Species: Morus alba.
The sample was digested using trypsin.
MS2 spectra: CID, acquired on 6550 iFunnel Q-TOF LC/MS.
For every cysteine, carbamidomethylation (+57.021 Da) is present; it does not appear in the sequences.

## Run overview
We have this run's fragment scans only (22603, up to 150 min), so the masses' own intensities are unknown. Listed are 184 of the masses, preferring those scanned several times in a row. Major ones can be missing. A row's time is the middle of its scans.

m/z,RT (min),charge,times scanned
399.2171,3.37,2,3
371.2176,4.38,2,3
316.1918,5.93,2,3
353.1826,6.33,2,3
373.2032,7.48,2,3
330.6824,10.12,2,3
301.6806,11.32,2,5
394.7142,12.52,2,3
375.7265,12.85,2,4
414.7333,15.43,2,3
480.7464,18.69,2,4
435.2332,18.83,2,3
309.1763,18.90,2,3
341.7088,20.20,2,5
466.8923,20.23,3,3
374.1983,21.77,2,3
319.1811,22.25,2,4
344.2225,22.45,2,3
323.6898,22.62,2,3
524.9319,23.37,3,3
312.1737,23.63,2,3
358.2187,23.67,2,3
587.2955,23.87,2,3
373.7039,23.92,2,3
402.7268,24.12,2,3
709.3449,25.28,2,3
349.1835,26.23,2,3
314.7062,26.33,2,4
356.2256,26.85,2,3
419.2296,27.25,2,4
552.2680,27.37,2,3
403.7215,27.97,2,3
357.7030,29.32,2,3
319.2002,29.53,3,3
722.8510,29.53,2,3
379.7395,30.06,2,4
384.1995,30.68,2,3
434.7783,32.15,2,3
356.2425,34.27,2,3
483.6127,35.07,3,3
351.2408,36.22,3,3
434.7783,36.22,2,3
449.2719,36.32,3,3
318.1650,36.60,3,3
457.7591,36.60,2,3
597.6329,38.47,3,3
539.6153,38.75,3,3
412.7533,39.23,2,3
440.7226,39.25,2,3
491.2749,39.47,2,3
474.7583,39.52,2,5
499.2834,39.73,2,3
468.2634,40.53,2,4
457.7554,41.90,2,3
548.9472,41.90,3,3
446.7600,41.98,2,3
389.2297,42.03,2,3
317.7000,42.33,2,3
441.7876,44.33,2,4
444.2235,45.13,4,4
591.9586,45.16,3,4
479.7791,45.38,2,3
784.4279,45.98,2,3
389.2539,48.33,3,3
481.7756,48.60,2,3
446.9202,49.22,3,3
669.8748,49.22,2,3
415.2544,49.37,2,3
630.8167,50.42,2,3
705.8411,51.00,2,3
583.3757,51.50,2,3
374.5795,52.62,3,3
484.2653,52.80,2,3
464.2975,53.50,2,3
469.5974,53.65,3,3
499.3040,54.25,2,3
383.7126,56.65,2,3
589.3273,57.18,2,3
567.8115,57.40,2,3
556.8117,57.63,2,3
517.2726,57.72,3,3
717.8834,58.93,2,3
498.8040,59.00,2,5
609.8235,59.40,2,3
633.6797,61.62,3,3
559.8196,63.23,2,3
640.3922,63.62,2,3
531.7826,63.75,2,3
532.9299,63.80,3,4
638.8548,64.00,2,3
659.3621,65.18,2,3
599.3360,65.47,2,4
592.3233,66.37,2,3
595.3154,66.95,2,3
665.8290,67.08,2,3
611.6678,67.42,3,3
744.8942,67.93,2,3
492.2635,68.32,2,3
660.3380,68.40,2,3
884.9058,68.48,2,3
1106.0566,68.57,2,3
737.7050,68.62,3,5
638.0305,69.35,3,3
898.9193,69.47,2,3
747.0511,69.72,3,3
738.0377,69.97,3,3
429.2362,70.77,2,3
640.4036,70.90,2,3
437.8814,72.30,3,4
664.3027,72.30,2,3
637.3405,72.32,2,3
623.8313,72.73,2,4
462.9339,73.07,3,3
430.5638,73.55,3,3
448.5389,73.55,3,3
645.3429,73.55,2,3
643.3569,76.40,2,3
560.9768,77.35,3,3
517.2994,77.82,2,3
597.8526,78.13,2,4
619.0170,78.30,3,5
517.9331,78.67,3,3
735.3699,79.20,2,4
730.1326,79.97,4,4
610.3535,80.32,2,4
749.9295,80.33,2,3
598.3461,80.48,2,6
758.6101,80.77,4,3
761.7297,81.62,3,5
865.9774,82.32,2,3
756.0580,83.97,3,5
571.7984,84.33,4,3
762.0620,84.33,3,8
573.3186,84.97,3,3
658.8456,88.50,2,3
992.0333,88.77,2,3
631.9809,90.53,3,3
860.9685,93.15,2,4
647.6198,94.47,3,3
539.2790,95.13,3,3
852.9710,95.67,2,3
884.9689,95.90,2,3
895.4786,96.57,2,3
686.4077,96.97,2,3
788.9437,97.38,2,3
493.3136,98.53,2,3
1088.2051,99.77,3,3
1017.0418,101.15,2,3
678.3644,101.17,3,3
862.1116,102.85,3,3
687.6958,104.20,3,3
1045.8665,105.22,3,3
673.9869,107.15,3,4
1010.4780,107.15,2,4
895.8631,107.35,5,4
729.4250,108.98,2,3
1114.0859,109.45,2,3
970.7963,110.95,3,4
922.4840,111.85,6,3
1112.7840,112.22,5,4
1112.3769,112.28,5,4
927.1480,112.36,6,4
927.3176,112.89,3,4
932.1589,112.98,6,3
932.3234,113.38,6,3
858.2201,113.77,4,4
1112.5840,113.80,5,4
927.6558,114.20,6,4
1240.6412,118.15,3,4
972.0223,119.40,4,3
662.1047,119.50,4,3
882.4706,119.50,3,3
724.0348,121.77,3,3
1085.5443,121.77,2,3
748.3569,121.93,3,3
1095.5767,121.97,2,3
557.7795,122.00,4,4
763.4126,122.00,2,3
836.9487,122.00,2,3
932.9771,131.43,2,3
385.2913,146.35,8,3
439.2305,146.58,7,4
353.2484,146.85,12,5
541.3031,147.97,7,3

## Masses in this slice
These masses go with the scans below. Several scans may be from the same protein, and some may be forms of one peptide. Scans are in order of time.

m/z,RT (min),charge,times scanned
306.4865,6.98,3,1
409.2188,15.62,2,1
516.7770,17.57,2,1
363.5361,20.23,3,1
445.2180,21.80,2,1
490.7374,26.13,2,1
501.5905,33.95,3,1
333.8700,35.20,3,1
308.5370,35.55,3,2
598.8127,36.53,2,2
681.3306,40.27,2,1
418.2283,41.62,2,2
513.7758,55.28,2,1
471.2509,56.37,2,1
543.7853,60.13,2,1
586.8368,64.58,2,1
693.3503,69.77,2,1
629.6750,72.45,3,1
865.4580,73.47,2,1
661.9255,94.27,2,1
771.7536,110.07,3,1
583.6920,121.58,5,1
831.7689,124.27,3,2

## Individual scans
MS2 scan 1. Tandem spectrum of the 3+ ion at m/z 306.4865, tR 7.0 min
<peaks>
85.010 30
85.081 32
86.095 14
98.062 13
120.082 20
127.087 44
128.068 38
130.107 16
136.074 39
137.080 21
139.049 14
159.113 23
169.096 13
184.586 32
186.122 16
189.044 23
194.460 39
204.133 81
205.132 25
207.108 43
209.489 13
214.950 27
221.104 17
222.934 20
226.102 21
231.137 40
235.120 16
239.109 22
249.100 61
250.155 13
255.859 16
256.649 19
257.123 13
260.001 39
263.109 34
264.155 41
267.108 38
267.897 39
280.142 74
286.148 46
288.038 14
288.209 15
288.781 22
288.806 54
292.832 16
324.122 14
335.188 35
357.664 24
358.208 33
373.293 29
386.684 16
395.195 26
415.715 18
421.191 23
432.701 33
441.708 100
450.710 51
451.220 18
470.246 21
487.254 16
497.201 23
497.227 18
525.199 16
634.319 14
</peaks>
Best match: unidentified

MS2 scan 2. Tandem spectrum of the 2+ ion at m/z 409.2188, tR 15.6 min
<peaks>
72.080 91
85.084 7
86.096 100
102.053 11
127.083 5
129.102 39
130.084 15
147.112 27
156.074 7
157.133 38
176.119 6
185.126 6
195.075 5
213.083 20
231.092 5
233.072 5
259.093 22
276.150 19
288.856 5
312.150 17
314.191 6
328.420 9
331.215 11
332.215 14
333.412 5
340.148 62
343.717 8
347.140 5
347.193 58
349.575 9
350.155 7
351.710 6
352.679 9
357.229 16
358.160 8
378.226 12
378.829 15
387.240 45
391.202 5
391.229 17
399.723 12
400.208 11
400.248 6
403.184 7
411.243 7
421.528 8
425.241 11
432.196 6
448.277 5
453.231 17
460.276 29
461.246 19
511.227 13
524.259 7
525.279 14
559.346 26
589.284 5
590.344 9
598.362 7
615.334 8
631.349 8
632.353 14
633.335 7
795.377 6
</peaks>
Best match: EEVLAEK (98%)
Assigned peaks:
<peaks>
72.080 91 (Imm-V)
85.084 7 (?)
86.096 100 (Imm-L/I)
102.053 11 (a1)
127.083 5 (?)
129.102 39 (y1-H2O)
130.084 15 (y1-NH3)
147.112 27 (y1)
156.074 7 (?)
157.133 38 (?)
176.119 6 (?)
185.126 6 (?)
195.075 5 (?)
213.083 20 (?)
231.092 5 (?)
233.072 5 (?)
259.093 22 (b2)
276.150 19 (?)
288.856 5 (?)
312.150 17 (?)
314.191 6 (?)
328.420 9 (?)
331.215 11 (?)
332.215 14 (?)
333.412 5 (?)
340.148 62 (b3-H2O)
343.717 8 (?)
347.140 5 (?)
347.193 58 (y3)
349.575 9 (?)
350.155 7 (?)
351.710 6 (?)
352.679 9 (?)
357.229 16 (?)
358.160 8 (b3)
378.226 12 (?)
378.829 15 (?)
387.240 45 (?)
391.202 5 (?)
391.229 17 (?)
399.723 12 (?)
400.208 11 (prec-H2O++)
400.248 6 (?)
403.184 7 (?)
411.243 7 (?)
421.528 8 (?)
425.241 11 (?)
432.196 6 (?)
448.277 5 (?)
453.231 17 (b4-H2O)
460.276 29 (y4)
461.246 19 (?)
511.227 13 (?)
524.259 7 (?)
525.279 14 (?)
559.346 26 (y5)
589.284 5 (?)
590.344 9 (?)
598.362 7 (?)
615.334 8 (?)
631.349 8 (?)
632.353 14 (?)
633.335 7 (?)
795.377 6 (?)
</peaks>

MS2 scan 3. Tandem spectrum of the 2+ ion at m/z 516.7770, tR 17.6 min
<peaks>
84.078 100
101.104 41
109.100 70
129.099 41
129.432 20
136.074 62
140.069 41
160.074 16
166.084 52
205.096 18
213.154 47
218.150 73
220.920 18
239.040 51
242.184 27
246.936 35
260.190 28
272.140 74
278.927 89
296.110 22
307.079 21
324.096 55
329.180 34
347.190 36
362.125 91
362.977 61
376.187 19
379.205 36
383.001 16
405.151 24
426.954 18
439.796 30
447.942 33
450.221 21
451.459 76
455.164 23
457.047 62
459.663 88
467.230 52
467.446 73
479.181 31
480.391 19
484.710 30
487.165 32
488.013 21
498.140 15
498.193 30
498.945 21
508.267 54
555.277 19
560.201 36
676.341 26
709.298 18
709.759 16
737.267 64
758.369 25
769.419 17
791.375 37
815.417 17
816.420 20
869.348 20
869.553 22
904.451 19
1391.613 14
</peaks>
Best match: KLDSEIEAK (90%)
Assigned peaks:
<peaks>
84.078 100 (?)
101.104 41 (?)
109.100 70 (?)
129.099 41 (?)
129.432 20 (?)
136.074 62 (?)
140.069 41 (?)
160.074 16 (?)
166.084 52 (?)
205.096 18 (?)
213.154 47 (?)
218.150 73 (y2)
220.920 18 (?)
239.040 51 (?)
242.184 27 (b2)
246.936 35 (?)
260.190 28 (?)
272.140 74 (?)
278.927 89 (?)
296.110 22 (?)
307.079 21 (?)
324.096 55 (?)
329.180 34 (y3-H2O)
347.190 36 (y3)
362.125 91 (?)
362.977 61 (?)
376.187 19 (?)
379.205 36 (?)
383.001 16 (?)
405.151 24 (?)
426.954 18 (?)
439.796 30 (?)
447.942 33 (?)
450.221 21 (?)
451.459 76 (?)
455.164 23 (?)
457.047 62 (?)
459.663 88 (?)
467.230 52 (?)
467.446 73 (?)
479.181 31 (?)
480.391 19 (?)
484.710 30 (?)
487.165 32 (?)
488.013 21 (?)
498.140 15 (?)
498.193 30 (?)
498.945 21 (?)
508.267 54 (prec-NH3++)
555.277 19 (b5-H2O)
560.201 36 (?)
676.341 26 (y6)
709.298 18 (?)
709.759 16 (?)
737.267 64 (?)
758.369 25 (?)
769.419 17 (?)
791.375 37 (y7)
815.417 17 (b7)
816.420 20 (?)
869.348 20 (?)
869.553 22 (?)
904.451 19 (y8)
1391.613 14 (?)
</peaks>

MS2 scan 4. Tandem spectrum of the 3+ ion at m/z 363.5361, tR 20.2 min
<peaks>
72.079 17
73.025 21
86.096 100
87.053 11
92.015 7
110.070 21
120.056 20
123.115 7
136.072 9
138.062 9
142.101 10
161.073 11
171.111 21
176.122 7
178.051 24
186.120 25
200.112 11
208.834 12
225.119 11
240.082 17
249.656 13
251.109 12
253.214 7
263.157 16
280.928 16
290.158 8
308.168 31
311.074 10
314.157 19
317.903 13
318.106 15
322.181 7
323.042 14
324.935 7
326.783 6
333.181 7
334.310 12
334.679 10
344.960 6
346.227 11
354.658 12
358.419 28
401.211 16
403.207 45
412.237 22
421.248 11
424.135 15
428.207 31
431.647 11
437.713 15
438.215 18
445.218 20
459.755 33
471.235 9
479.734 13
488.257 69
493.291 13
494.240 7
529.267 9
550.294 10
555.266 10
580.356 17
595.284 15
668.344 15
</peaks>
Best match: LGIHENHLR (99%)
Assigned peaks:
<peaks>
72.079 17 (?)
73.025 21 (?)
86.096 100 (Imm-L/I)
87.053 11 (?)
92.015 7 (?)
110.070 21 (Imm-H)
120.056 20 (?)
123.115 7 (?)
136.072 9 (?)
138.062 9 (?)
142.101 10 (?)
161.073 11 (?)
171.111 21 (b2)
176.122 7 (?)
178.051 24 (?)
186.120 25 (?)
200.112 11 (?)
208.834 12 (?)
225.119 11 (?)
240.082 17 (?)
249.656 13 (?)
251.109 12 (?)
253.214 7 (?)
263.157 16 (?)
280.928 16 (?)
290.158 8 (?)
308.168 31 (int(GIH))
311.074 10 (?)
314.157 19 (?)
317.903 13 (?)
318.106 15 (?)
322.181 7 (?)
323.042 14 (?)
324.935 7 (?)
326.783 6 (?)
333.181 7 (?)
334.310 12 (?)
334.679 10 (y5++)
344.960 6 (?)
346.227 11 (?)
354.658 12 (?)
358.419 28 (?)
401.211 16 (b7++)
403.207 45 (y6++)
412.237 22 (?)
421.248 11 (b4)
424.135 15 (?)
428.207 31 (?)
431.647 11 (?)
437.713 15 (?)
438.215 18 (?)
445.218 20 (?)
459.755 33 (y7++)
471.235 9 (?)
479.734 13 (y8-NH3++)
488.257 69 (y8++)
493.291 13 (?)
494.240 7 (?)
529.267 9 (?)
550.294 10 (b5)
555.266 10 (?)
580.356 17 (?)
595.284 15 (?)
668.344 15 (y5)
</peaks>

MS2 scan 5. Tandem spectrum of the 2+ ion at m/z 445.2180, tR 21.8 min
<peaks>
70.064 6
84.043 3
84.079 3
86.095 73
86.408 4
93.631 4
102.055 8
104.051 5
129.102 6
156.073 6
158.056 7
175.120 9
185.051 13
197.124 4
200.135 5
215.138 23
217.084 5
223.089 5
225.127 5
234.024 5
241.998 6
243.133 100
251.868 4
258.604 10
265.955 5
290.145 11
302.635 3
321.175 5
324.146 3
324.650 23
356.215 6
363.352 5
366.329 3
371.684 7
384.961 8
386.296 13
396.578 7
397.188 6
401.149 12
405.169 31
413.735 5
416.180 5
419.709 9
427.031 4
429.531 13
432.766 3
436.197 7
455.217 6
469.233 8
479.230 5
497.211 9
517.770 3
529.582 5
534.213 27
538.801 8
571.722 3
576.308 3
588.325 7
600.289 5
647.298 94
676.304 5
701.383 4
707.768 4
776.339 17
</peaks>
Best match: IEIEDDR (99%)
Assigned peaks:
<peaks>
70.064 6 (?)
84.043 3 (Imm-E-H2O)
84.079 3 (?)
86.095 73 (Imm-L/I)
86.408 4 (?)
93.631 4 (?)
102.055 8 (Imm-E)
104.051 5 (?)
129.102 6 (?)
156.073 6 (?)
158.056 7 (?)
175.120 9 (y1)
185.051 13 (?)
197.124 4 (?)
200.135 5 (?)
215.138 23 (a2)
217.084 5 (?)
223.089 5 (?)
225.127 5 (?)
234.024 5 (?)
241.998 6 (?)
243.133 100 (b2)
251.868 4 (?)
258.604 10 (y4-H2O++)
265.955 5 (?)
290.145 11 (y2)
302.635 3 (?)
321.175 5 (?)
324.146 3 (?)
324.650 23 (?)
356.215 6 (b3)
363.352 5 (?)
366.329 3 (?)
371.684 7 (?)
384.961 8 (?)
386.296 13 (?)
396.578 7 (?)
397.188 6 (?)
401.149 12 (?)
405.169 31 (y3)
413.735 5 (?)
416.180 5 (?)
419.709 9 (?)
427.031 4 (?)
429.531 13 (?)
432.766 3 (?)
436.197 7 (?)
455.217 6 (?)
469.233 8 (?)
479.230 5 (?)
497.211 9 (?)
517.770 3 (?)
529.582 5 (?)
534.213 27 (y4)
538.801 8 (?)
571.722 3 (?)
576.308 3 (?)
588.325 7 (?)
600.289 5 (b5)
647.298 94 (y5)
676.304 5 (?)
701.383 4 (?)
707.768 4 (?)
776.339 17 (y6)
</peaks>

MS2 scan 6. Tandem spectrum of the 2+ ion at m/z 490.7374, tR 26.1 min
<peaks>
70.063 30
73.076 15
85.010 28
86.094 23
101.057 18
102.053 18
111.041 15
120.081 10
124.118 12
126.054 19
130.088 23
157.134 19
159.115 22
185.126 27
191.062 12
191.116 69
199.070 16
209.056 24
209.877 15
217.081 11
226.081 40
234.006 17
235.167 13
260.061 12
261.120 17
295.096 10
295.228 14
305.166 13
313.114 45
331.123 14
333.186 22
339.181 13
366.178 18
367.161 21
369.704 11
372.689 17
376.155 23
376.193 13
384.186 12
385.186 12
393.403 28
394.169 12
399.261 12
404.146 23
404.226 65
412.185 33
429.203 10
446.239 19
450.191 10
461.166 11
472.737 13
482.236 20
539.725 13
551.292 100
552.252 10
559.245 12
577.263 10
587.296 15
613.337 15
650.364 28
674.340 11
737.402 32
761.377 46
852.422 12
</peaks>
Best match: ENSVFASAR (90%)
Assigned peaks:
<peaks>
70.063 30 (?)
73.076 15 (?)
85.010 28 (?)
86.094 23 (?)
101.057 18 (?)
102.053 18 (?)
111.041 15 (?)
120.081 10 (Imm-F)
124.118 12 (?)
126.054 19 (?)
130.088 23 (?)
157.134 19 (?)
159.115 22 (?)
185.126 27 (?)
191.062 12 (?)
191.116 69 (?)
199.070 16 (?)
209.056 24 (?)
209.877 15 (?)
217.081 11 (?)
226.081 40 (b2-H2O)
234.006 17 (?)
235.167 13 (?)
260.061 12 (?)
261.120 17 (?)
295.096 10 (?)
295.228 14 (?)
305.166 13 (?)
313.114 45 (b3-H2O)
331.123 14 (b3)
333.186 22 (y3)
339.181 13 (?)
366.178 18 (?)
367.161 21 (?)
369.704 11 (?)
372.689 17 (?)
376.155 23 (?)
376.193 13 (?)
384.186 12 (?)
385.186 12 (?)
393.403 28 (?)
394.169 12 (?)
399.261 12 (?)
404.146 23 (?)
404.226 65 (y4)
412.185 33 (b4-H2O)
429.203 10 (?)
446.239 19 (?)
450.191 10 (?)
461.166 11 (?)
472.737 13 (?)
482.236 20 (prec-NH3++)
539.725 13 (?)
551.292 100 (y5)
552.252 10 (?)
559.245 12 (b5-H2O)
577.263 10 (b5)
587.296 15 (?)
613.337 15 (?)
650.364 28 (y6)
674.340 11 (?)
737.402 32 (y7)
761.377 46 (?)
852.422 12 (?)
</peaks>

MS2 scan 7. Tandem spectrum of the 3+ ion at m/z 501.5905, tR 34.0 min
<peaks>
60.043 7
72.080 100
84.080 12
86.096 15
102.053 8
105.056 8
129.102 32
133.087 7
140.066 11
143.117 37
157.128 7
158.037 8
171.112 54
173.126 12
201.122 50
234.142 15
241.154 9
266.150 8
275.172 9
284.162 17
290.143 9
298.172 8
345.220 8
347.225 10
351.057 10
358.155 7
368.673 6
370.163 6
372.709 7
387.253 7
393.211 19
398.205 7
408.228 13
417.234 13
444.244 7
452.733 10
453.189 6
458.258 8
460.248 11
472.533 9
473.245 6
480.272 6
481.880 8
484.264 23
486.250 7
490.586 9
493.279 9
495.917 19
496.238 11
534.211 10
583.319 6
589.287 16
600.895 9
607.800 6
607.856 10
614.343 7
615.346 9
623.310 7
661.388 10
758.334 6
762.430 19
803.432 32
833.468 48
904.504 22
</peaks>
Best match: KEEVKIEIEDDR (85%)
Assigned peaks:
<peaks>
60.043 7 (?)
72.080 100 (Imm-V)
84.080 12 (Imm-K-NH3)
86.096 15 (Imm-L/I)
102.053 8 (Imm-E)
105.056 8 (?)
129.102 32 (?)
133.087 7 (?)
140.066 11 (?)
143.117 37 (?)
157.128 7 (?)
158.037 8 (?)
171.112 54 (?)
173.126 12 (?)
201.122 50 (?)
234.142 15 (?)
241.154 9 (?)
266.150 8 (?)
275.172 9 (?)
284.162 17 (?)
290.143 9 (y2)
298.172 8 (?)
345.220 8 (?)
347.225 10 (?)
351.057 10 (?)
358.155 7 (int(EEV))
368.673 6 (?)
370.163 6 (b3-NH3)
372.709 7 (?)
387.253 7 (?)
393.211 19 (?)
398.205 7 (?)
408.228 13 (?)
417.234 13 (?)
444.244 7 (?)
452.733 10 (?)
453.189 6 (?)
458.258 8 (a4)
460.248 11 (?)
472.533 9 (?)
473.245 6 (?)
480.272 6 (?)
481.880 8 (?)
484.264 23 (?)
486.250 7 (b4)
490.586 9 (?)
493.279 9 (?)
495.917 19 (prec-NH3+++)
496.238 11 (?)
534.211 10 (y4)
583.319 6 (?)
589.287 16 (?)
600.895 9 (?)
607.800 6 (?)
607.856 10 (?)
614.343 7 (b5)
615.346 9 (?)
623.310 7 (y10++)
661.388 10 (?)
758.334 6 (y6-H2O)
762.430 19 (?)
803.432 32 (?)
833.468 48 (?)
904.504 22 (?)
</peaks>

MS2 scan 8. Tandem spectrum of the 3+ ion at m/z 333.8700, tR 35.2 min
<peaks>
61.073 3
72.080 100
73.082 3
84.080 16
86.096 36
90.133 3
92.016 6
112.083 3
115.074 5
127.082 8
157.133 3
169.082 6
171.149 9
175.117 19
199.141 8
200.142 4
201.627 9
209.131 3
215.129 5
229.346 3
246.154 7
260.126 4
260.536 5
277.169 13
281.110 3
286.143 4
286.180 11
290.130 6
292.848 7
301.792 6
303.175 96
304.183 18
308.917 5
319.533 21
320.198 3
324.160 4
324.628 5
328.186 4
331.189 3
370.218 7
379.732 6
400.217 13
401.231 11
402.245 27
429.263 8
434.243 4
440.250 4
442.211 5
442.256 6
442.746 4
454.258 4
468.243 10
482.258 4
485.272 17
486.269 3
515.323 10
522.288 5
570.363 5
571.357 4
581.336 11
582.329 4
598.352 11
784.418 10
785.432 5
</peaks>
Best match: VVDK(carb)LVGAR (80%); else (carb)-VVDKLVGAR (5%)
Same sequence; the site is what is uncertain.
Assigned peaks (top candidate):
<peaks>
61.073 3 (?)
72.080 100 (Imm-V)
73.082 3 (Imm-V isotope)
84.080 16 (?)
86.096 36 (Imm-L/I)
90.133 3 (?)
92.016 6 (?)
112.083 3 (?)
115.074 5 (?)
127.082 8 (?)
157.133 3 (?)
169.082 6 (?)
171.149 9 (a2)
175.117 19 (y1)
199.141 8 (b2)
200.142 4 (?)
201.627 9 (y4++)
209.131 3 (?)
215.129 5 (?)
229.346 3 (?)
246.154 7 (y2)
260.126 4 (?)
260.536 5 (?)
277.169 13 (?)
281.110 3 (?)
286.143 4 (y3-NH3)
286.180 11 (a3)
290.130 6 (?)
292.848 7 (?)
301.792 6 (?)
303.175 96 (y3)
304.183 18 (?)
308.917 5 (?)
319.533 21 (?)
320.198 3 (?)
324.160 4 (?)
324.628 5 (?)
328.186 4 (prec-NH3+++)
331.189 3 (?)
370.218 7 (?)
379.732 6 (?)
400.217 13 (int(DK(carb)L))
401.231 11 (y7++)
402.245 27 (y4)
429.263 8 (?)
434.243 4 (?)
440.250 4 (?)
442.211 5 (?)
442.256 6 (y8-NH3++)
442.746 4 (?)
454.258 4 (?)
468.243 10 (b4-NH3)
482.258 4 (?)
485.272 17 (b4)
486.269 3 (?)
515.323 10 (y5)
522.288 5 (?)
570.363 5 (?)
571.357 4 (?)
581.336 11 (b5-NH3)
582.329 4 (?)
598.352 11 (b5)
784.418 10 (y7-NH3)
785.432 5 (?)
</peaks>

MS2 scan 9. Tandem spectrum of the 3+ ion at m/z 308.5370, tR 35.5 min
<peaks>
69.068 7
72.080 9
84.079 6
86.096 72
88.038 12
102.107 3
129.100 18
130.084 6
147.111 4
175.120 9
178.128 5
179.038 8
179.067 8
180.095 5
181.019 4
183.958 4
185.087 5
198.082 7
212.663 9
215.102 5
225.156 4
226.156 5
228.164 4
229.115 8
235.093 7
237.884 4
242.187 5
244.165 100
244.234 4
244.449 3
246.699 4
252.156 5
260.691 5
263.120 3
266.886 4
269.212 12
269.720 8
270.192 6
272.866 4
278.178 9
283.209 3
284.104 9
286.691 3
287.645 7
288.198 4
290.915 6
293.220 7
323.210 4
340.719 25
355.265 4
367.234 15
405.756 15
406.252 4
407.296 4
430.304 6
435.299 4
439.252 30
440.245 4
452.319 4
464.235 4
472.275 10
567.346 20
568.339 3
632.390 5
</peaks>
Best match: IKPLIDPK (99%)
Assigned peaks:
<peaks>
69.068 7 (?)
72.080 9 (?)
84.079 6 (Imm-K-NH3)
86.096 72 (Imm-L/I)
88.038 12 (Imm-D)
102.107 3 (?)
129.100 18 (y1-H2O)
130.084 6 (y1-NH3)
147.111 4 (y1)
175.120 9 (?)
178.128 5 (?)
179.038 8 (?)
179.067 8 (?)
180.095 5 (?)
181.019 4 (?)
183.958 4 (?)
185.087 5 (?)
198.082 7 (?)
212.663 9 (?)
215.102 5 (?)
225.156 4 (b2-NH3)
226.156 5 (y2-H2O)
228.164 4 (?)
229.115 8 (?)
235.093 7 (?)
237.884 4 (?)
242.187 5 (b2)
244.165 100 (y2)
244.234 4 (?)
244.449 3 (?)
246.699 4 (?)
252.156 5 (?)
260.691 5 (?)
263.120 3 (?)
266.886 4 (?)
269.212 12 (?)
269.720 8 (?)
270.192 6 (?)
272.866 4 (?)
278.178 9 (?)
283.209 3 (b5++)
284.104 9 (?)
286.691 3 (?)
287.645 7 (?)
288.198 4 (?)
290.915 6 (?)
293.220 7 (?)
323.210 4 (?)
340.719 25 (b6++)
355.265 4 (?)
367.234 15 (?)
405.756 15 (y7++)
406.252 4 (?)
407.296 4 (?)
430.304 6 (?)
435.299 4 (b4-NH3)
439.252 30 (int(PLID))
440.245 4 (?)
452.319 4 (b4)
464.235 4 (?)
472.275 10 (y4)
567.346 20 (y5-H2O)
568.339 3 (y5-NH3)
632.390 5 (?)
</peaks>

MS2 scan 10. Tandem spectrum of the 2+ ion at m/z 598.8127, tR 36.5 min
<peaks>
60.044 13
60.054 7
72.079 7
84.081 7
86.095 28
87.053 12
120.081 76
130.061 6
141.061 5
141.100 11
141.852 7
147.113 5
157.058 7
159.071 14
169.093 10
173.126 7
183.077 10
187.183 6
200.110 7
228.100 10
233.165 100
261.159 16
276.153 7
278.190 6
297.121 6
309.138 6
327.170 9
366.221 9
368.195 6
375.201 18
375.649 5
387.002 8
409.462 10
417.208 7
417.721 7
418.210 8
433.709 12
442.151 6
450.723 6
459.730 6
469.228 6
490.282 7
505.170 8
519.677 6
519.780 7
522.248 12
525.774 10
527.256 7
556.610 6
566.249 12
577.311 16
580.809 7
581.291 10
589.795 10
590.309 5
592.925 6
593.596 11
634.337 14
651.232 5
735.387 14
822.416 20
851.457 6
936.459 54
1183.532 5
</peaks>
Best match: FLNSTGSTLEK (99%)
Assigned peaks:
<peaks>
60.044 13 (Imm-S)
60.054 7 (?)
72.079 7 (?)
84.081 7 (Imm-K-NH3)
86.095 28 (Imm-L/I)
87.053 12 (?)
120.081 76 (Imm-F)
130.061 6 (?)
141.061 5 (?)
141.100 11 (?)
141.852 7 (?)
147.113 5 (y1)
157.058 7 (?)
159.071 14 (?)
169.093 10 (?)
173.126 7 (?)
183.077 10 (?)
187.183 6 (?)
200.110 7 (?)
228.100 10 (?)
233.165 100 (a2)
261.159 16 (b2)
276.153 7 (y2)
278.190 6 (?)
297.121 6 (?)
309.138 6 (?)
327.170 9 (?)
366.221 9 (?)
368.195 6 (y7++)
375.201 18 (b3)
375.649 5 (?)
387.002 8 (?)
409.462 10 (?)
417.208 7 (?)
417.721 7 (?)
418.210 8 (?)
433.709 12 (?)
442.151 6 (?)
450.723 6 (?)
459.730 6 (y9-H2O++)
469.228 6 (?)
490.282 7 (y4)
505.170 8 (?)
519.677 6 (?)
519.780 7 (?)
522.248 12 (?)
525.774 10 (?)
527.256 7 (?)
556.610 6 (?)
566.249 12 (?)
577.311 16 (y5)
580.809 7 (?)
581.291 10 (?)
589.795 10 (prec-H2O++)
590.309 5 (?)
592.925 6 (?)
593.596 11 (?)
634.337 14 (y6)
651.232 5 (?)
735.387 14 (y7)
822.416 20 (y8)
851.457 6 (?)
936.459 54 (y9)
1183.532 5 (?)
</peaks>

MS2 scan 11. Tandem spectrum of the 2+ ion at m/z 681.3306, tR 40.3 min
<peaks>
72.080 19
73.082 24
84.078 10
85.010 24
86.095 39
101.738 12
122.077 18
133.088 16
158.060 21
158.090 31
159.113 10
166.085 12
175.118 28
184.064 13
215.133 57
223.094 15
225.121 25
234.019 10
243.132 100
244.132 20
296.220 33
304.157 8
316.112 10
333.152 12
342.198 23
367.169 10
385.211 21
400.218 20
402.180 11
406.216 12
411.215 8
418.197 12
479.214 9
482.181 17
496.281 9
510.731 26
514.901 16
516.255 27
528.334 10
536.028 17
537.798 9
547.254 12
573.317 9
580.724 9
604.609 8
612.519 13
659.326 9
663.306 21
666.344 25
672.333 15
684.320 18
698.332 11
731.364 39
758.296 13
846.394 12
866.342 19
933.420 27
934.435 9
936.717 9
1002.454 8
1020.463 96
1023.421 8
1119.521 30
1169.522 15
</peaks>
Best match: ELVSSDALENER (99%)
Assigned peaks:
<peaks>
72.080 19 (Imm-V)
73.082 24 (?)
84.078 10 (?)
85.010 24 (?)
86.095 39 (Imm-L/I)
101.738 12 (?)
122.077 18 (?)
133.088 16 (?)
158.060 21 (?)
158.090 31 (y1-NH3)
159.113 10 (?)
166.085 12 (?)
175.118 28 (y1)
184.064 13 (?)
215.133 57 (?)
223.094 15 (?)
225.121 25 (b2-H2O)
234.019 10 (?)
243.132 100 (b2)
244.132 20 (?)
296.220 33 (?)
304.157 8 (y2)
316.112 10 (?)
333.152 12 (?)
342.198 23 (b3)
367.169 10 (?)
385.211 21 (?)
400.218 20 (?)
402.180 11 (?)
406.216 12 (?)
411.215 8 (b4-H2O)
418.197 12 (y3)
479.214 9 (?)
482.181 17 (?)
496.281 9 (?)
510.731 26 (y9++)
514.901 16 (?)
516.255 27 (b5)
528.334 10 (?)
536.028 17 (?)
537.798 9 (?)
547.254 12 (y4)
573.317 9 (?)
580.724 9 (?)
604.609 8 (?)
612.519 13 (?)
659.326 9 (?)
663.306 21 (?)
666.344 25 (?)
672.333 15 (prec-H2O++)
684.320 18 (b7-H2O)
698.332 11 (?)
731.364 39 (y6)
758.296 13 (?)
846.394 12 (y7)
866.342 19 (?)
933.420 27 (y8)
934.435 9 (?)
936.717 9 (?)
1002.454 8 (y9-H2O)
1020.463 96 (y9)
1023.421 8 (?)
1119.521 30 (y10)
1169.522 15 (b11-H2O)
</peaks>

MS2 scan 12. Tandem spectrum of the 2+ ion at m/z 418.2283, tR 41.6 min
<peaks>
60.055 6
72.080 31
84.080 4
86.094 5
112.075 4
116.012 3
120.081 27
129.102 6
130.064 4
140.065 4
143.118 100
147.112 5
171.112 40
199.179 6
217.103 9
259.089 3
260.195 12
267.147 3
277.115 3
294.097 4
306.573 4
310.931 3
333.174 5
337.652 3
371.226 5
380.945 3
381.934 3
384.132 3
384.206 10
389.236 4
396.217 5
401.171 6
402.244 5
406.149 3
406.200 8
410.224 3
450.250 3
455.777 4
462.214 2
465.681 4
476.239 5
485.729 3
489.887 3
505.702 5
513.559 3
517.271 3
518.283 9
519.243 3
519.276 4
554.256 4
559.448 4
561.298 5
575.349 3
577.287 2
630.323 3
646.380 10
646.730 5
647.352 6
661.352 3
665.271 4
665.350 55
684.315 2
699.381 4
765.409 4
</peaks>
Best match: AVFEELK (90%)
Assigned peaks:
<peaks>
60.055 6 (?)
72.080 31 (Imm-V)
84.080 4 (Imm-K-NH3)
86.094 5 (Imm-L/I)
112.075 4 (?)
116.012 3 (?)
120.081 27 (Imm-F)
129.102 6 (y1-H2O)
130.064 4 (?)
140.065 4 (?)
143.118 100 (a2)
147.112 5 (y1)
171.112 40 (b2)
199.179 6 (?)
217.103 9 (?)
259.089 3 (int(EE))
260.195 12 (y2)
267.147 3 (?)
277.115 3 (int(FE))
294.097 4 (?)
306.573 4 (?)
310.931 3 (?)
333.174 5 (y5++)
337.652 3 (?)
371.226 5 (y3-H2O)
380.945 3 (?)
381.934 3 (?)
384.132 3 (?)
384.206 10 (?)
389.236 4 (y3)
396.217 5 (?)
401.171 6 (?)
402.244 5 (?)
406.149 3 (?)
406.200 8 (?)
410.224 3 (?)
450.250 3 (?)
455.777 4 (?)
462.214 2 (?)
465.681 4 (?)
476.239 5 (?)
485.729 3 (?)
489.887 3 (?)
505.702 5 (?)
513.559 3 (?)
517.271 3 (?)
518.283 9 (y4)
519.243 3 (int(FEEL))
519.276 4 (?)
554.256 4 (?)
559.448 4 (?)
561.298 5 (?)
575.349 3 (?)
577.287 2 (?)
630.323 3 (?)
646.380 10 (?)
646.730 5 (?)
647.352 6 (?)
661.352 3 (?)
665.271 4 (?)
665.350 55 (y5)
684.315 2 (?)
699.381 4 (?)
765.409 4 (?)
</peaks>

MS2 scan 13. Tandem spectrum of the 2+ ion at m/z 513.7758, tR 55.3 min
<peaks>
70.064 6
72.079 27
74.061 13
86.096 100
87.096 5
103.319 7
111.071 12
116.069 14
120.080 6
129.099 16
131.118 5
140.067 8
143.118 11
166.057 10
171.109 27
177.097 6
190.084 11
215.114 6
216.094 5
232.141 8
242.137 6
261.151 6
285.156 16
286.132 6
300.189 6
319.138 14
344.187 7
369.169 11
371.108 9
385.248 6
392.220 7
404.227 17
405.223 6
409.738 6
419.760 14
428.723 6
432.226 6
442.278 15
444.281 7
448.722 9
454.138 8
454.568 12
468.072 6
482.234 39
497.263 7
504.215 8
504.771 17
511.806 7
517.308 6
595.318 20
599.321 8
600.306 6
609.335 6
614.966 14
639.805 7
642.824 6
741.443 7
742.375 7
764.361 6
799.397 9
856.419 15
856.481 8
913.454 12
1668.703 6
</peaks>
Best match: LGGGFLSYGR (99%)
Assigned peaks:
<peaks>
70.064 6 (?)
72.079 27 (?)
74.061 13 (?)
86.096 100 (Imm-L/I)
87.096 5 (?)
103.319 7 (?)
111.071 12 (?)
116.069 14 (?)
120.080 6 (Imm-F)
129.099 16 (?)
131.118 5 (?)
140.067 8 (?)
143.118 11 (a2)
166.057 10 (?)
171.109 27 (?)
177.097 6 (?)
190.084 11 (?)
215.114 6 (y2-NH3)
216.094 5 (?)
232.141 8 (y2)
242.137 6 (?)
261.151 6 (?)
285.156 16 (b4)
286.132 6 (?)
300.189 6 (?)
319.138 14 (int(GGGF))
344.187 7 (?)
369.169 11 (?)
371.108 9 (?)
385.248 6 (?)
392.220 7 (?)
404.227 17 (a5)
405.223 6 (?)
409.738 6 (?)
419.760 14 (?)
428.723 6 (y8++)
432.226 6 (b5)
442.278 15 (?)
444.281 7 (?)
448.722 9 (y9-NH3++)
454.138 8 (?)
454.568 12 (?)
468.072 6 (?)
482.234 39 (y4)
497.263 7 (?)
504.215 8 (?)
504.771 17 (prec-H2O++)
511.806 7 (?)
517.308 6 (?)
595.318 20 (y5)
599.321 8 (?)
600.306 6 (?)
609.335 6 (?)
614.966 14 (?)
639.805 7 (?)
642.824 6 (?)
741.443 7 (?)
742.375 7 (y6)
764.361 6 (?)
799.397 9 (y7)
856.419 15 (y8)
856.481 8 (?)
913.454 12 (y9)
1668.703 6 (?)
</peaks>

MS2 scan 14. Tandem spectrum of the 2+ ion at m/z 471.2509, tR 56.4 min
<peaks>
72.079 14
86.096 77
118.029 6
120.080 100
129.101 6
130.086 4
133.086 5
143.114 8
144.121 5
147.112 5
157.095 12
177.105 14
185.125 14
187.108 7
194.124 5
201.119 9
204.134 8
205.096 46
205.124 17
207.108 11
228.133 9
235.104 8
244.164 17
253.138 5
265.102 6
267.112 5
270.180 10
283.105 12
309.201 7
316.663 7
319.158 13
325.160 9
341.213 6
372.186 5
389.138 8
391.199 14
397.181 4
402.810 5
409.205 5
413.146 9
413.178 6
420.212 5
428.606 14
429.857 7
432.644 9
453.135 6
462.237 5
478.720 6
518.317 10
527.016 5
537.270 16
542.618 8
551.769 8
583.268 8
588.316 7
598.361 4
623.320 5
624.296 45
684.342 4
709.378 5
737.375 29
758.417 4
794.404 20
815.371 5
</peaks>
Best match: NIYAM(ox)KGK as its M+1 isotope (45%)
Assigned peaks:
<peaks>
72.079 14 (?)
86.096 77 (Imm-L/I)
118.029 6 (?)
120.080 100 (?)
129.101 6 (y1-H2O)
130.086 4 (y1-NH3)
133.086 5 (?)
143.114 8 (?)
144.121 5 (?)
147.112 5 (y1)
157.095 12 (?)
177.105 14 (?)
185.125 14 (?)
187.108 7 (y2-NH3)
194.124 5 (?)
201.119 9 (?)
204.134 8 (y2)
205.096 46 (?)
205.124 17 (?)
207.108 11 (?)
228.133 9 (b2)
235.104 8 (?)
244.164 17 (?)
253.138 5 (?)
265.102 6 (?)
267.112 5 (?)
270.180 10 (?)
283.105 12 (?)
309.201 7 (?)
316.663 7 (?)
319.158 13 (?)
325.160 9 (?)
341.213 6 (?)
372.186 5 (?)
389.138 8 (?)
391.199 14 (b3)
397.181 4 (?)
402.810 5 (?)
409.205 5 (?)
413.146 9 (?)
413.178 6 (?)
420.212 5 (?)
428.606 14 (?)
429.857 7 (?)
432.644 9 (?)
453.135 6 (?)
462.237 5 (b4)
478.720 6 (?)
518.317 10 (?)
527.016 5 (?)
537.270 16 (?)
542.618 8 (?)
551.769 8 (?)
583.268 8 (?)
588.316 7 (?)
598.361 4 (?)
623.320 5 (?)
624.296 45 (?)
684.342 4 (?)
709.378 5 (?)
737.375 29 (b6)
758.417 4 (?)
794.404 20 (?)
815.371 5 (?)
</peaks>

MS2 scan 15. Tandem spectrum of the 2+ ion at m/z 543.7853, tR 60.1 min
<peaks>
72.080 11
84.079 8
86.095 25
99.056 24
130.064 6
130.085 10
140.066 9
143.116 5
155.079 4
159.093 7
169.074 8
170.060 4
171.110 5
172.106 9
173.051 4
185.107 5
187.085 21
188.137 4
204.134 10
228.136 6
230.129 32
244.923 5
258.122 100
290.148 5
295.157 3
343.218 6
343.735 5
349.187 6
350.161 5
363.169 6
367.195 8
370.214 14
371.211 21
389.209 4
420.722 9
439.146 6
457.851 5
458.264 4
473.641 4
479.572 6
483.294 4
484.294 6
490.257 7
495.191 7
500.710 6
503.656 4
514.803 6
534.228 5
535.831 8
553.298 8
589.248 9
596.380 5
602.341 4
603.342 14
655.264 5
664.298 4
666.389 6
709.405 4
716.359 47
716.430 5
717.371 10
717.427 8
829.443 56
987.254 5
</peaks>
Best match: AWIYSVYGK (98%)
Assigned peaks:
<peaks>
72.080 11 (Imm-V)
84.079 8 (Imm-K-NH3)
86.095 25 (Imm-L/I)
99.056 24 (?)
130.064 6 (?)
130.085 10 (y1-NH3)
140.066 9 (?)
143.116 5 (?)
155.079 4 (?)
159.093 7 (Imm-W)
169.074 8 (?)
170.060 4 (?)
171.110 5 (?)
172.106 9 (?)
173.051 4 (?)
185.107 5 (?)
187.085 21 (?)
188.137 4 (?)
204.134 10 (y2)
228.136 6 (?)
230.129 32 (a2)
244.923 5 (?)
258.122 100 (b2)
290.148 5 (?)
295.157 3 (?)
343.218 6 (a3)
343.735 5 (?)
349.187 6 (y3-H2O)
350.161 5 (?)
363.169 6 (?)
367.195 8 (y3)
370.214 14 (?)
371.211 21 (b3)
389.209 4 (?)
420.722 9 (?)
439.146 6 (?)
457.851 5 (?)
458.264 4 (?)
473.641 4 (?)
479.572 6 (?)
483.294 4 (?)
484.294 6 (?)
490.257 7 (?)
495.191 7 (?)
500.710 6 (?)
503.656 4 (?)
514.803 6 (?)
534.228 5 (?)
535.831 8 (?)
553.298 8 (y5)
589.248 9 (?)
596.380 5 (?)
602.341 4 (?)
603.342 14 (?)
655.264 5 (?)
664.298 4 (?)
666.389 6 (?)
709.405 4 (?)
716.359 47 (y6)
716.430 5 (?)
717.371 10 (?)
717.427 8 (?)
829.443 56 (y7)
987.254 5 (?)
</peaks>

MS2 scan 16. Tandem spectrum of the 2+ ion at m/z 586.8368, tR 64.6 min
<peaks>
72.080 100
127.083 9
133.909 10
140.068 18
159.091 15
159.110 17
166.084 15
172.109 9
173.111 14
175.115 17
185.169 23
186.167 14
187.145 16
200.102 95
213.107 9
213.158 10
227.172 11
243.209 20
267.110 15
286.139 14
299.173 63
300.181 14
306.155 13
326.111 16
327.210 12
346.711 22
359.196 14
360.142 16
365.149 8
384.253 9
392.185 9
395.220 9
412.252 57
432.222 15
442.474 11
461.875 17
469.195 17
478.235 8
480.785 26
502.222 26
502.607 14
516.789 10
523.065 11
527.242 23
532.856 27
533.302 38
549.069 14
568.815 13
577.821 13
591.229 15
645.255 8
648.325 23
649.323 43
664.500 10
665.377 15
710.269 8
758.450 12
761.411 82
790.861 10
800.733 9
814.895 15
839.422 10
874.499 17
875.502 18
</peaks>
Best match: (carb)-GVVIIDGTTVR (85%)
Assigned peaks:
<peaks>
72.080 100 (Imm-V)
127.083 9 (?)
133.909 10 (?)
140.068 18 (?)
159.091 15 (?)
159.110 17 (?)
166.084 15 (?)
172.109 9 (a2)
173.111 14 (?)
175.115 17 (y1)
185.169 23 (?)
186.167 14 (?)
187.145 16 (?)
200.102 95 (b2)
213.107 9 (?)
213.158 10 (?)
227.172 11 (?)
243.209 20 (?)
267.110 15 (?)
286.139 14 (int(IDG))
299.173 63 (b3)
300.181 14 (?)
306.155 13 (?)
326.111 16 (?)
327.210 12 (?)
346.711 22 (?)
359.196 14 (?)
360.142 16 (?)
365.149 8 (?)
384.253 9 (?)
392.185 9 (?)
395.220 9 (?)
412.252 57 (b4)
432.222 15 (?)
442.474 11 (?)
461.875 17 (?)
469.195 17 (?)
478.235 8 (?)
480.785 26 (?)
502.222 26 (?)
502.607 14 (?)
516.789 10 (?)
523.065 11 (?)
527.242 23 (?)
532.856 27 (?)
533.302 38 (y5)
549.069 14 (?)
568.815 13 (?)
577.821 13 (prec-H2O++)
591.229 15 (?)
645.255 8 (?)
648.325 23 (y6)
649.323 43 (?)
664.500 10 (?)
665.377 15 (?)
710.269 8 (?)
758.450 12 (?)
761.411 82 (y7)
790.861 10 (?)
800.733 9 (?)
814.895 15 (?)
839.422 10 (?)
874.499 17 (y8)
875.502 18 (y8 isotope)
</peaks>

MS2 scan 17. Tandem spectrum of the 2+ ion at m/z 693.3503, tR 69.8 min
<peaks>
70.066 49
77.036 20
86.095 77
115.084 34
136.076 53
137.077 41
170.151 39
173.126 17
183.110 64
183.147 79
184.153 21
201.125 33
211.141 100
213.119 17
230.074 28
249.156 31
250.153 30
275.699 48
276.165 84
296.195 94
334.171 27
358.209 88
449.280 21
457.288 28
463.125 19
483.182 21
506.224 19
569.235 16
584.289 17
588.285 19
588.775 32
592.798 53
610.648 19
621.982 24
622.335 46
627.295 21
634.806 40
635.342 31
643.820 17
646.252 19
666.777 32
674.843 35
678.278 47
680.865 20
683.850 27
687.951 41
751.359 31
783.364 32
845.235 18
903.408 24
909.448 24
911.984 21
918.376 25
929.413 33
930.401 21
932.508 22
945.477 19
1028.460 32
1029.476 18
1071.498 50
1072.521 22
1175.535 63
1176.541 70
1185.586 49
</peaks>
Best match: PIFVGNFGYDTR (25%)
Assigned peaks:
<peaks>
70.066 49 (Imm-P)
77.036 20 (?)
86.095 77 (Imm-L/I)
115.084 34 (?)
136.076 53 (Imm-Y)
137.077 41 (?)
170.151 39 (?)
173.126 17 (?)
183.110 64 (?)
183.147 79 (a2)
184.153 21 (?)
201.125 33 (?)
211.141 100 (b2)
213.119 17 (?)
230.074 28 (?)
249.156 31 (?)
250.153 30 (?)
275.699 48 (?)
276.165 84 (y2)
296.195 94 (?)
334.171 27 (?)
358.209 88 (b3)
449.280 21 (?)
457.288 28 (b4)
463.125 19 (?)
483.182 21 (int(FGYD))
506.224 19 (y9-NH3++)
569.235 16 (?)
584.289 17 (?)
588.285 19 (y10++)
588.775 32 (?)
592.798 53 (?)
610.648 19 (?)
621.982 24 (?)
622.335 46 (?)
627.295 21 (?)
634.806 40 (?)
635.342 31 (?)
643.820 17 (?)
646.252 19 (?)
666.777 32 (?)
674.843 35 (?)
678.278 47 (?)
680.865 20 (?)
683.850 27 (?)
687.951 41 (?)
751.359 31 (?)
783.364 32 (?)
845.235 18 (?)
903.408 24 (?)
909.448 24 (?)
911.984 21 (?)
918.376 25 (?)
929.413 33 (y8)
930.401 21 (?)
932.508 22 (?)
945.477 19 (?)
1028.460 32 (y9)
1029.476 18 (?)
1071.498 50 (?)
1072.521 22 (?)
1175.535 63 (y10)
1176.541 70 (y10 isotope)
1185.586 49 (?)
</peaks>

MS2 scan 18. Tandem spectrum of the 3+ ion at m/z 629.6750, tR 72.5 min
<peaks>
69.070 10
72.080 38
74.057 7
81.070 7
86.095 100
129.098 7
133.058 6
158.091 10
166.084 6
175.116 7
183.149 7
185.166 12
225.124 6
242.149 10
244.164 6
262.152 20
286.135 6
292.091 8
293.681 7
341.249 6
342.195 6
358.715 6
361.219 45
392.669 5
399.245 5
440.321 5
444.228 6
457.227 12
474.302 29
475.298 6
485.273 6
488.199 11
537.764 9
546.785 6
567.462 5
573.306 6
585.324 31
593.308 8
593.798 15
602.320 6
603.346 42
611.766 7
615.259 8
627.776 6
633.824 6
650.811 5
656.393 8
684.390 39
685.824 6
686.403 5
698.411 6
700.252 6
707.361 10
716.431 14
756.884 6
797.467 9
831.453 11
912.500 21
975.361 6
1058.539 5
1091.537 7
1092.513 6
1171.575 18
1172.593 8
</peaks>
Best match: VKDELVLDGSDIELVSR (99%)
Assigned peaks:
<peaks>
69.070 10 (?)
72.080 38 (Imm-V)
74.057 7 (?)
81.070 7 (?)
86.095 100 (Imm-L/I)
129.098 7 (?)
133.058 6 (?)
158.091 10 (y1-NH3)
166.084 6 (?)
175.116 7 (y1)
183.149 7 (?)
185.166 12 (?)
225.124 6 (?)
242.149 10 (?)
244.164 6 (?)
262.152 20 (y2)
286.135 6 (?)
292.091 8 (?)
293.681 7 (?)
341.249 6 (?)
342.195 6 (?)
358.715 6 (y6++)
361.219 45 (y3)
392.669 5 (?)
399.245 5 (b7++)
440.321 5 (?)
444.228 6 (?)
457.227 12 (int(DELV))
474.302 29 (y4)
475.298 6 (?)
485.273 6 (b9++)
488.199 11 (?)
537.764 9 (?)
546.785 6 (?)
567.462 5 (?)
573.306 6 (?)
585.324 31 (b5)
593.308 8 (y11-H2O++)
593.798 15 (y11-NH3++)
602.320 6 (y11++)
603.346 42 (y5)
611.766 7 (?)
615.259 8 (?)
627.776 6 (?)
633.824 6 (b12-H2O++)
650.811 5 (?)
656.393 8 (a6)
684.390 39 (b6)
685.824 6 (?)
686.403 5 (?)
698.411 6 (y6-H2O)
700.252 6 (?)
707.361 10 (b13++)
716.431 14 (y6)
756.884 6 (?)
797.467 9 (b7)
831.453 11 (y7)
912.500 21 (b8)
975.361 6 (?)
1058.539 5 (?)
1091.537 7 (?)
1092.513 6 (?)
1171.575 18 (b11)
1172.593 8 (?)
</peaks>

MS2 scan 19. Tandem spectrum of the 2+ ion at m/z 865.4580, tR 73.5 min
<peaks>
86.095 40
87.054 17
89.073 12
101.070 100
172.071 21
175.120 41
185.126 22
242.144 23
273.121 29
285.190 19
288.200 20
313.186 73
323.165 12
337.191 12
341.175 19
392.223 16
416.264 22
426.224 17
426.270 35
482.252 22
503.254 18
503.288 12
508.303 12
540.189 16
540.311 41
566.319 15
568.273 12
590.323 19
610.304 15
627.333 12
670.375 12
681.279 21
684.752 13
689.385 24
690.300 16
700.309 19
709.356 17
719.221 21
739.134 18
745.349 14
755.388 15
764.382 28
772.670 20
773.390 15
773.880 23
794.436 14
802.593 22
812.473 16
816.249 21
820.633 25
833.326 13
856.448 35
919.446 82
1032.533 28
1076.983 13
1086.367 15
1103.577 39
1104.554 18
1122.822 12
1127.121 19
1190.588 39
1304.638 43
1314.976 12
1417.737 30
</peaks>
Best match: IAQLNSAIDDVSSQLR (99%)
Assigned peaks:
<peaks>
86.095 40 (Imm-L/I)
87.054 17 (Imm-N)
89.073 12 (?)
101.070 100 (Imm-Q)
172.071 21 (?)
175.120 41 (y1)
185.126 22 (b2)
242.144 23 (?)
273.121 29 (?)
285.190 19 (a3)
288.200 20 (y2)
313.186 73 (b3)
323.165 12 (?)
337.191 12 (?)
341.175 19 (?)
392.223 16 (?)
416.264 22 (y3)
426.224 17 (?)
426.270 35 (b4)
482.252 22 (?)
503.254 18 (?)
503.288 12 (y4)
508.303 12 (?)
540.189 16 (?)
540.311 41 (b5)
566.319 15 (?)
568.273 12 (?)
590.323 19 (y5)
610.304 15 (?)
627.333 12 (?)
670.375 12 (?)
681.279 21 (?)
684.752 13 (?)
689.385 24 (y6)
690.300 16 (?)
700.309 19 (?)
709.356 17 (y13++)
719.221 21 (?)
739.134 18 (?)
745.349 14 (?)
755.388 15 (?)
764.382 28 (y14-H2O++)
772.670 20 (?)
773.390 15 (y14++)
773.880 23 (?)
794.436 14 (b8-NH3)
802.593 22 (?)
812.473 16 (?)
816.249 21 (?)
820.633 25 (?)
833.326 13 (?)
856.448 35 (prec-H2O++)
919.446 82 (y8)
1032.533 28 (y9)
1076.983 13 (?)
1086.367 15 (?)
1103.577 39 (y10)
1104.554 18 (?)
1122.822 12 (?)
1127.121 19 (?)
1190.588 39 (y11)
1304.638 43 (y12)
1314.976 12 (?)
1417.737 30 (y13)
</peaks>

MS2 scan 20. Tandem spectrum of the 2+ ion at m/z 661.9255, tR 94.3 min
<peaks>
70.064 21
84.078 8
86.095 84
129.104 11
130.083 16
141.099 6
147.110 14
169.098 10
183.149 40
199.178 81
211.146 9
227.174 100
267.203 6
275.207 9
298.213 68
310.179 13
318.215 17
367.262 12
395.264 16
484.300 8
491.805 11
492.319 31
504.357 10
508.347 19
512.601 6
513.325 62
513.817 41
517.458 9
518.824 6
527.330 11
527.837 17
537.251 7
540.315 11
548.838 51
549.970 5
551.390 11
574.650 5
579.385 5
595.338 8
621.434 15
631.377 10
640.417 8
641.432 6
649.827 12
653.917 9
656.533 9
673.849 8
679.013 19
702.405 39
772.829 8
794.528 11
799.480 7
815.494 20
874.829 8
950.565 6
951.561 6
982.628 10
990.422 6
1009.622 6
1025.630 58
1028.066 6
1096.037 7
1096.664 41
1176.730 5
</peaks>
Best match: LIAPILAELAK(carb)K (80%)
Assigned peaks:
<peaks>
70.064 21 (Imm-P)
84.078 8 (?)
86.095 84 (Imm-L/I)
129.104 11 (?)
130.083 16 (?)
141.099 6 (?)
147.110 14 (y1)
169.098 10 (int(AP))
183.149 40 (?)
199.178 81 (a2)
211.146 9 (?)
227.174 100 (b2)
267.203 6 (?)
275.207 9 (?)
298.213 68 (b3)
310.179 13 (?)
318.215 17 (y2)
367.262 12 (?)
395.264 16 (b4)
484.300 8 (?)
491.805 11 (?)
492.319 31 (?)
504.357 10 (?)
508.347 19 (b5)
512.601 6 (?)
513.325 62 (y9++)
513.817 41 (?)
517.458 9 (?)
518.824 6 (?)
527.330 11 (?)
527.837 17 (?)
537.251 7 (?)
540.315 11 (?)
548.838 51 (y10++)
549.970 5 (?)
551.390 11 (?)
574.650 5 (?)
579.385 5 (?)
595.338 8 (?)
621.434 15 (b6)
631.377 10 (y5)
640.417 8 (?)
641.432 6 (?)
649.827 12 (?)
653.917 9 (?)
656.533 9 (?)
673.849 8 (?)
679.013 19 (?)
702.405 39 (y6)
772.829 8 (?)
794.528 11 (?)
799.480 7 (?)
815.494 20 (y7)
874.829 8 (?)
950.565 6 (?)
951.561 6 (?)
982.628 10 (?)
990.422 6 (?)
1009.622 6 (?)
1025.630 58 (y9)
1028.066 6 (?)
1096.037 7 (?)
1096.664 41 (y10)
1176.730 5 (b11)
</peaks>

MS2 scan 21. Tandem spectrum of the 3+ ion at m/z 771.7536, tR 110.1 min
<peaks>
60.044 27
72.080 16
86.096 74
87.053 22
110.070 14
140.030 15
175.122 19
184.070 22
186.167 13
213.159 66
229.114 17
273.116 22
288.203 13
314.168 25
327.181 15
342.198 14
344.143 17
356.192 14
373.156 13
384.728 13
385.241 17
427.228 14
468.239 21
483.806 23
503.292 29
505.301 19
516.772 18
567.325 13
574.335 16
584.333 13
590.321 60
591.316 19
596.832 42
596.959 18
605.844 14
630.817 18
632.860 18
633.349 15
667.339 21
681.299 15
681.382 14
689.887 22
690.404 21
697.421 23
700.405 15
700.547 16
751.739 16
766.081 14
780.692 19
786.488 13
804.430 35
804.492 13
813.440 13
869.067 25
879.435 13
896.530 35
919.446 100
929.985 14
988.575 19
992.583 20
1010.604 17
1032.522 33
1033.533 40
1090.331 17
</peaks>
Against scan 19, this peptide measures about 583.34 Da heavier. Shared peaks include that scan's y1, y2, y4, y5, y8 and y9. Shifted by that mass: that scan's b3 to 896.53 (b8 here).
Best match: VLAEK(carb)IAQLNSAIDDVSSQLR (90%)
Assigned peaks:
<peaks>
60.044 27 (Imm-S)
72.080 16 (Imm-V)
86.096 74 (Imm-L/I)
87.053 22 (?)
110.070 14 (?)
140.030 15 (?)
175.122 19 (y1)
184.070 22 (?)
186.167 13 (?)
213.159 66 (b2)
229.114 17 (?)
273.116 22 (int(NSA))
288.203 13 (y2)
314.168 25 (int(LAE))
327.181 15 (?)
342.198 14 (?)
344.143 17 (int(IDD))
356.192 14 (int(QLN))
373.156 13 (?)
384.728 13 (b7++)
385.241 17 (?)
427.228 14 (int(AQLN))
468.239 21 (?)
483.806 23 (?)
503.292 29 (y4)
505.301 19 (b9++)
516.772 18 (y9++)
567.325 13 (b5-NH3)
574.335 16 (?)
584.333 13 (b5)
590.321 60 (y5)
591.316 19 (?)
596.832 42 (b11-H2O++)
596.959 18 (?)
605.844 14 (b11++)
630.817 18 (?)
632.860 18 (b12-NH3++)
633.349 15 (?)
667.339 21 (?)
681.299 15 (?)
681.382 14 (?)
689.887 22 (?)
690.404 21 (?)
697.421 23 (b6)
700.405 15 (?)
700.547 16 (?)
751.739 16 (?)
766.081 14 (prec-NH3+++)
780.692 19 (?)
786.488 13 (?)
804.430 35 (y7)
804.492 13 (?)
813.440 13 (?)
869.067 25 (?)
879.435 13 (?)
896.530 35 (b8)
919.446 100 (y8)
929.985 14 (?)
988.575 19 (?)
992.583 20 (b9-NH3)
1010.604 17 (?)
1032.522 33 (y9)
1033.533 40 (y9 isotope)
1090.331 17 (?)
</peaks>

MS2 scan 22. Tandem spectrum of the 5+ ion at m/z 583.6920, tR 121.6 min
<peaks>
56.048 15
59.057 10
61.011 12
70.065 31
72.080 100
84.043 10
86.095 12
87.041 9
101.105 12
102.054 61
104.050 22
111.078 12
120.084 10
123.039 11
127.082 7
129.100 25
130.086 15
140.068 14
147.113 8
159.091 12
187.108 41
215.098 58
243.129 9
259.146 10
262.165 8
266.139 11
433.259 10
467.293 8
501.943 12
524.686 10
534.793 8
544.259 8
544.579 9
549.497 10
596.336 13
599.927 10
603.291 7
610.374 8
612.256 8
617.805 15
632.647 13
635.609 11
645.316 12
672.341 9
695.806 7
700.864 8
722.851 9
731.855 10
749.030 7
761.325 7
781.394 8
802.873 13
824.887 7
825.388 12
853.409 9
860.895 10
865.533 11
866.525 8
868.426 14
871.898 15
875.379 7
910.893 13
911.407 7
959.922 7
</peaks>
Best match: no confident match

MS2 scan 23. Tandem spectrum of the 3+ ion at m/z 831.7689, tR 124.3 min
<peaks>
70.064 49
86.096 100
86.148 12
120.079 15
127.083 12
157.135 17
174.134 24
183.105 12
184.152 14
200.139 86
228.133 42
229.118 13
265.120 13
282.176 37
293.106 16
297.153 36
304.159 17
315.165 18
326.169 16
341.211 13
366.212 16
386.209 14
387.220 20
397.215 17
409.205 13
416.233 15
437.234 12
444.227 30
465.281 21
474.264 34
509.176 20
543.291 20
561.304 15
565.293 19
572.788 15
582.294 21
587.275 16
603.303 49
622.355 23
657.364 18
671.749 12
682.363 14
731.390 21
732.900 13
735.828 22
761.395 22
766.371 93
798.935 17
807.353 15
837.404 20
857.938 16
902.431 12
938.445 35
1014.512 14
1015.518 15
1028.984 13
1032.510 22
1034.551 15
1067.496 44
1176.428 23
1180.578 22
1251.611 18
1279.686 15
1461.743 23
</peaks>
Best match: NLSFVEAASLPLAIETAYEGLER (99%)
Assigned peaks:
<peaks>
70.064 49 (Imm-P)
86.096 100 (Imm-L/I)
86.148 12 (?)
120.079 15 (Imm-F)
127.083 12 (?)
157.135 17 (?)
174.134 24 (?)
183.105 12 (?)
184.152 14 (?)
200.139 86 (a2)
228.133 42 (b2)
229.118 13 (y4-NH3++)
265.120 13 (?)
282.176 37 (?)
293.106 16 (?)
297.153 36 (b3-H2O)
304.159 17 (y2)
315.165 18 (b3)
326.169 16 (?)
341.211 13 (?)
366.212 16 (?)
386.209 14 (?)
387.220 20 (?)
397.215 17 (?)
409.205 13 (?)
416.233 15 (?)
437.234 12 (?)
444.227 30 (b4-H2O)
465.281 21 (?)
474.264 34 (y4)
509.176 20 (?)
543.291 20 (b5-H2O)
561.304 15 (b5)
565.293 19 (?)
572.788 15 (?)
582.294 21 (?)
587.275 16 (?)
603.303 49 (y5)
622.355 23 (?)
657.364 18 (?)
671.749 12 (?)
682.363 14 (?)
731.390 21 (y13++)
732.900 13 (?)
735.828 22 (?)
761.395 22 (?)
766.371 93 (y6)
798.935 17 (?)
807.353 15 (?)
837.404 20 (y7)
857.938 16 (y16-H2O++)
902.431 12 (b9-NH3)
938.445 35 (y8)
1014.512 14 (b10-H2O)
1015.518 15 (b10-NH3)
1028.984 13 (?)
1032.510 22 (?)
1034.551 15 (?)
1067.496 44 (y9)
1176.428 23 (?)
1180.578 22 (y10)
1251.611 18 (y11)
1279.686 15 (?)
1461.743 23 (y13)
</peaks>

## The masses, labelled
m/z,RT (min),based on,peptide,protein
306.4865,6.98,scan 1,not assigned,-
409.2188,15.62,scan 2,EEVLAEK,GDSL esterase/lipase (W9RCN6)
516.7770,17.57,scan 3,KLDSEIEAK,GDSL esterase/lipase (W9RCN6)
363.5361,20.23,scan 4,LGIHENHLR,glycine--tRNA ligase (W9RM55)
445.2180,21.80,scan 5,IEIEDDR,SHSP domain-containing protein (W9R7P7)
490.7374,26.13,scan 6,ENSVFASAR,SHSP domain-containing protein (W9R7P7)
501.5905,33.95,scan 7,KEEVKIEIEDDR,SHSP domain-containing protein (W9R7P7)
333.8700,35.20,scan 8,VVDK(carb)LVGAR (site uncertain),Thioredoxin H-type 1 (W9S3Z3)
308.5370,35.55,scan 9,IKPLIDPK,Quinone oxidoreductase-like protein (W9S0M4)
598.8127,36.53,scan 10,FLNSTGSTLEK,Quinone oxidoreductase-like protein (W9S0M4)
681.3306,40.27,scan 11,ELVSSDALENER,EFTS
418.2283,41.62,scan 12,AVFEELK,Glutaredoxin domain-containing protein (W9QHE7)
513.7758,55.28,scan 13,LGGGFLSYGR,GDSL esterase/lipase (W9RCN6)
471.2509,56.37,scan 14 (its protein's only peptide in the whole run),NIYAM(ox)KGK as its M+1 isotope (only a guess),"Lon protease homolog, mitochondrial (W9SNF1), if the peptide is right (rests on one peptide)"
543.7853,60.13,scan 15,AWIYSVYGK,Quinone oxidoreductase-like protein (W9S0M4)
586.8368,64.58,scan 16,(carb)-GVVIIDGTTVR,EF-hand domain-containing protein (W9RFZ5)
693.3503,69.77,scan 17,PIFVGNFGYDTR (only a guess),"Arginine/serine-rich-splicing factor RSP31 (W9S2E8), if the peptide is right"
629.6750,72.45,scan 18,VKDELVLDGSDIELVSR,60S ribosomal protein L9 (W9SMP3)
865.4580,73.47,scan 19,IAQLNSAIDDVSSQLR,Localized to the inner membrane of the chloroplast (W9QWH0)
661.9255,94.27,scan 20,LIAPILAELAK(carb)K (uncertain),"Thioredoxin H-type 1 (W9S3Z3), if the peptide is right"
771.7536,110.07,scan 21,VLAEK(carb)IAQLNSAIDDVSSQLR,Localized to the inner membrane of the chloroplast (W9QWH0)
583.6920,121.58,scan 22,not assigned,-
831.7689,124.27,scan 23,NLSFVEAASLPLAIETAYEGLER,Quinone oxidoreductase-like protein (W9S0M4)

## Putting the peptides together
- Scans 2, 3 and 13: 3 peptides of GDSL esterase/lipase (L484_027679, W9RCN6, Morus notabilis). These scans cover residues 51-60, 232-238 and 244-252 of its 840 residues.
- Scans 5, 6 and 7: 3 peptides of SHSP domain-containing protein (L484_000756, W9R7P7, Morus notabilis). These scans cover residues 42-50 and 71-82 of its 156 residues.
- Scans 9, 10, 15 and 23: 4 peptides of Quinone oxidoreductase-like protein (L484_020497, W9S0M4, Morus notabilis). These scans cover residues 18-26, 137-159, 266-276 and 286-293 of its 323 residues.
- Scans 19 and 21: 2 peptides of Localized to the inner membrane of the chloroplast (L484_024832, W9QWH0, Morus notabilis). These scans cover residues 124-144 of its 163 residues.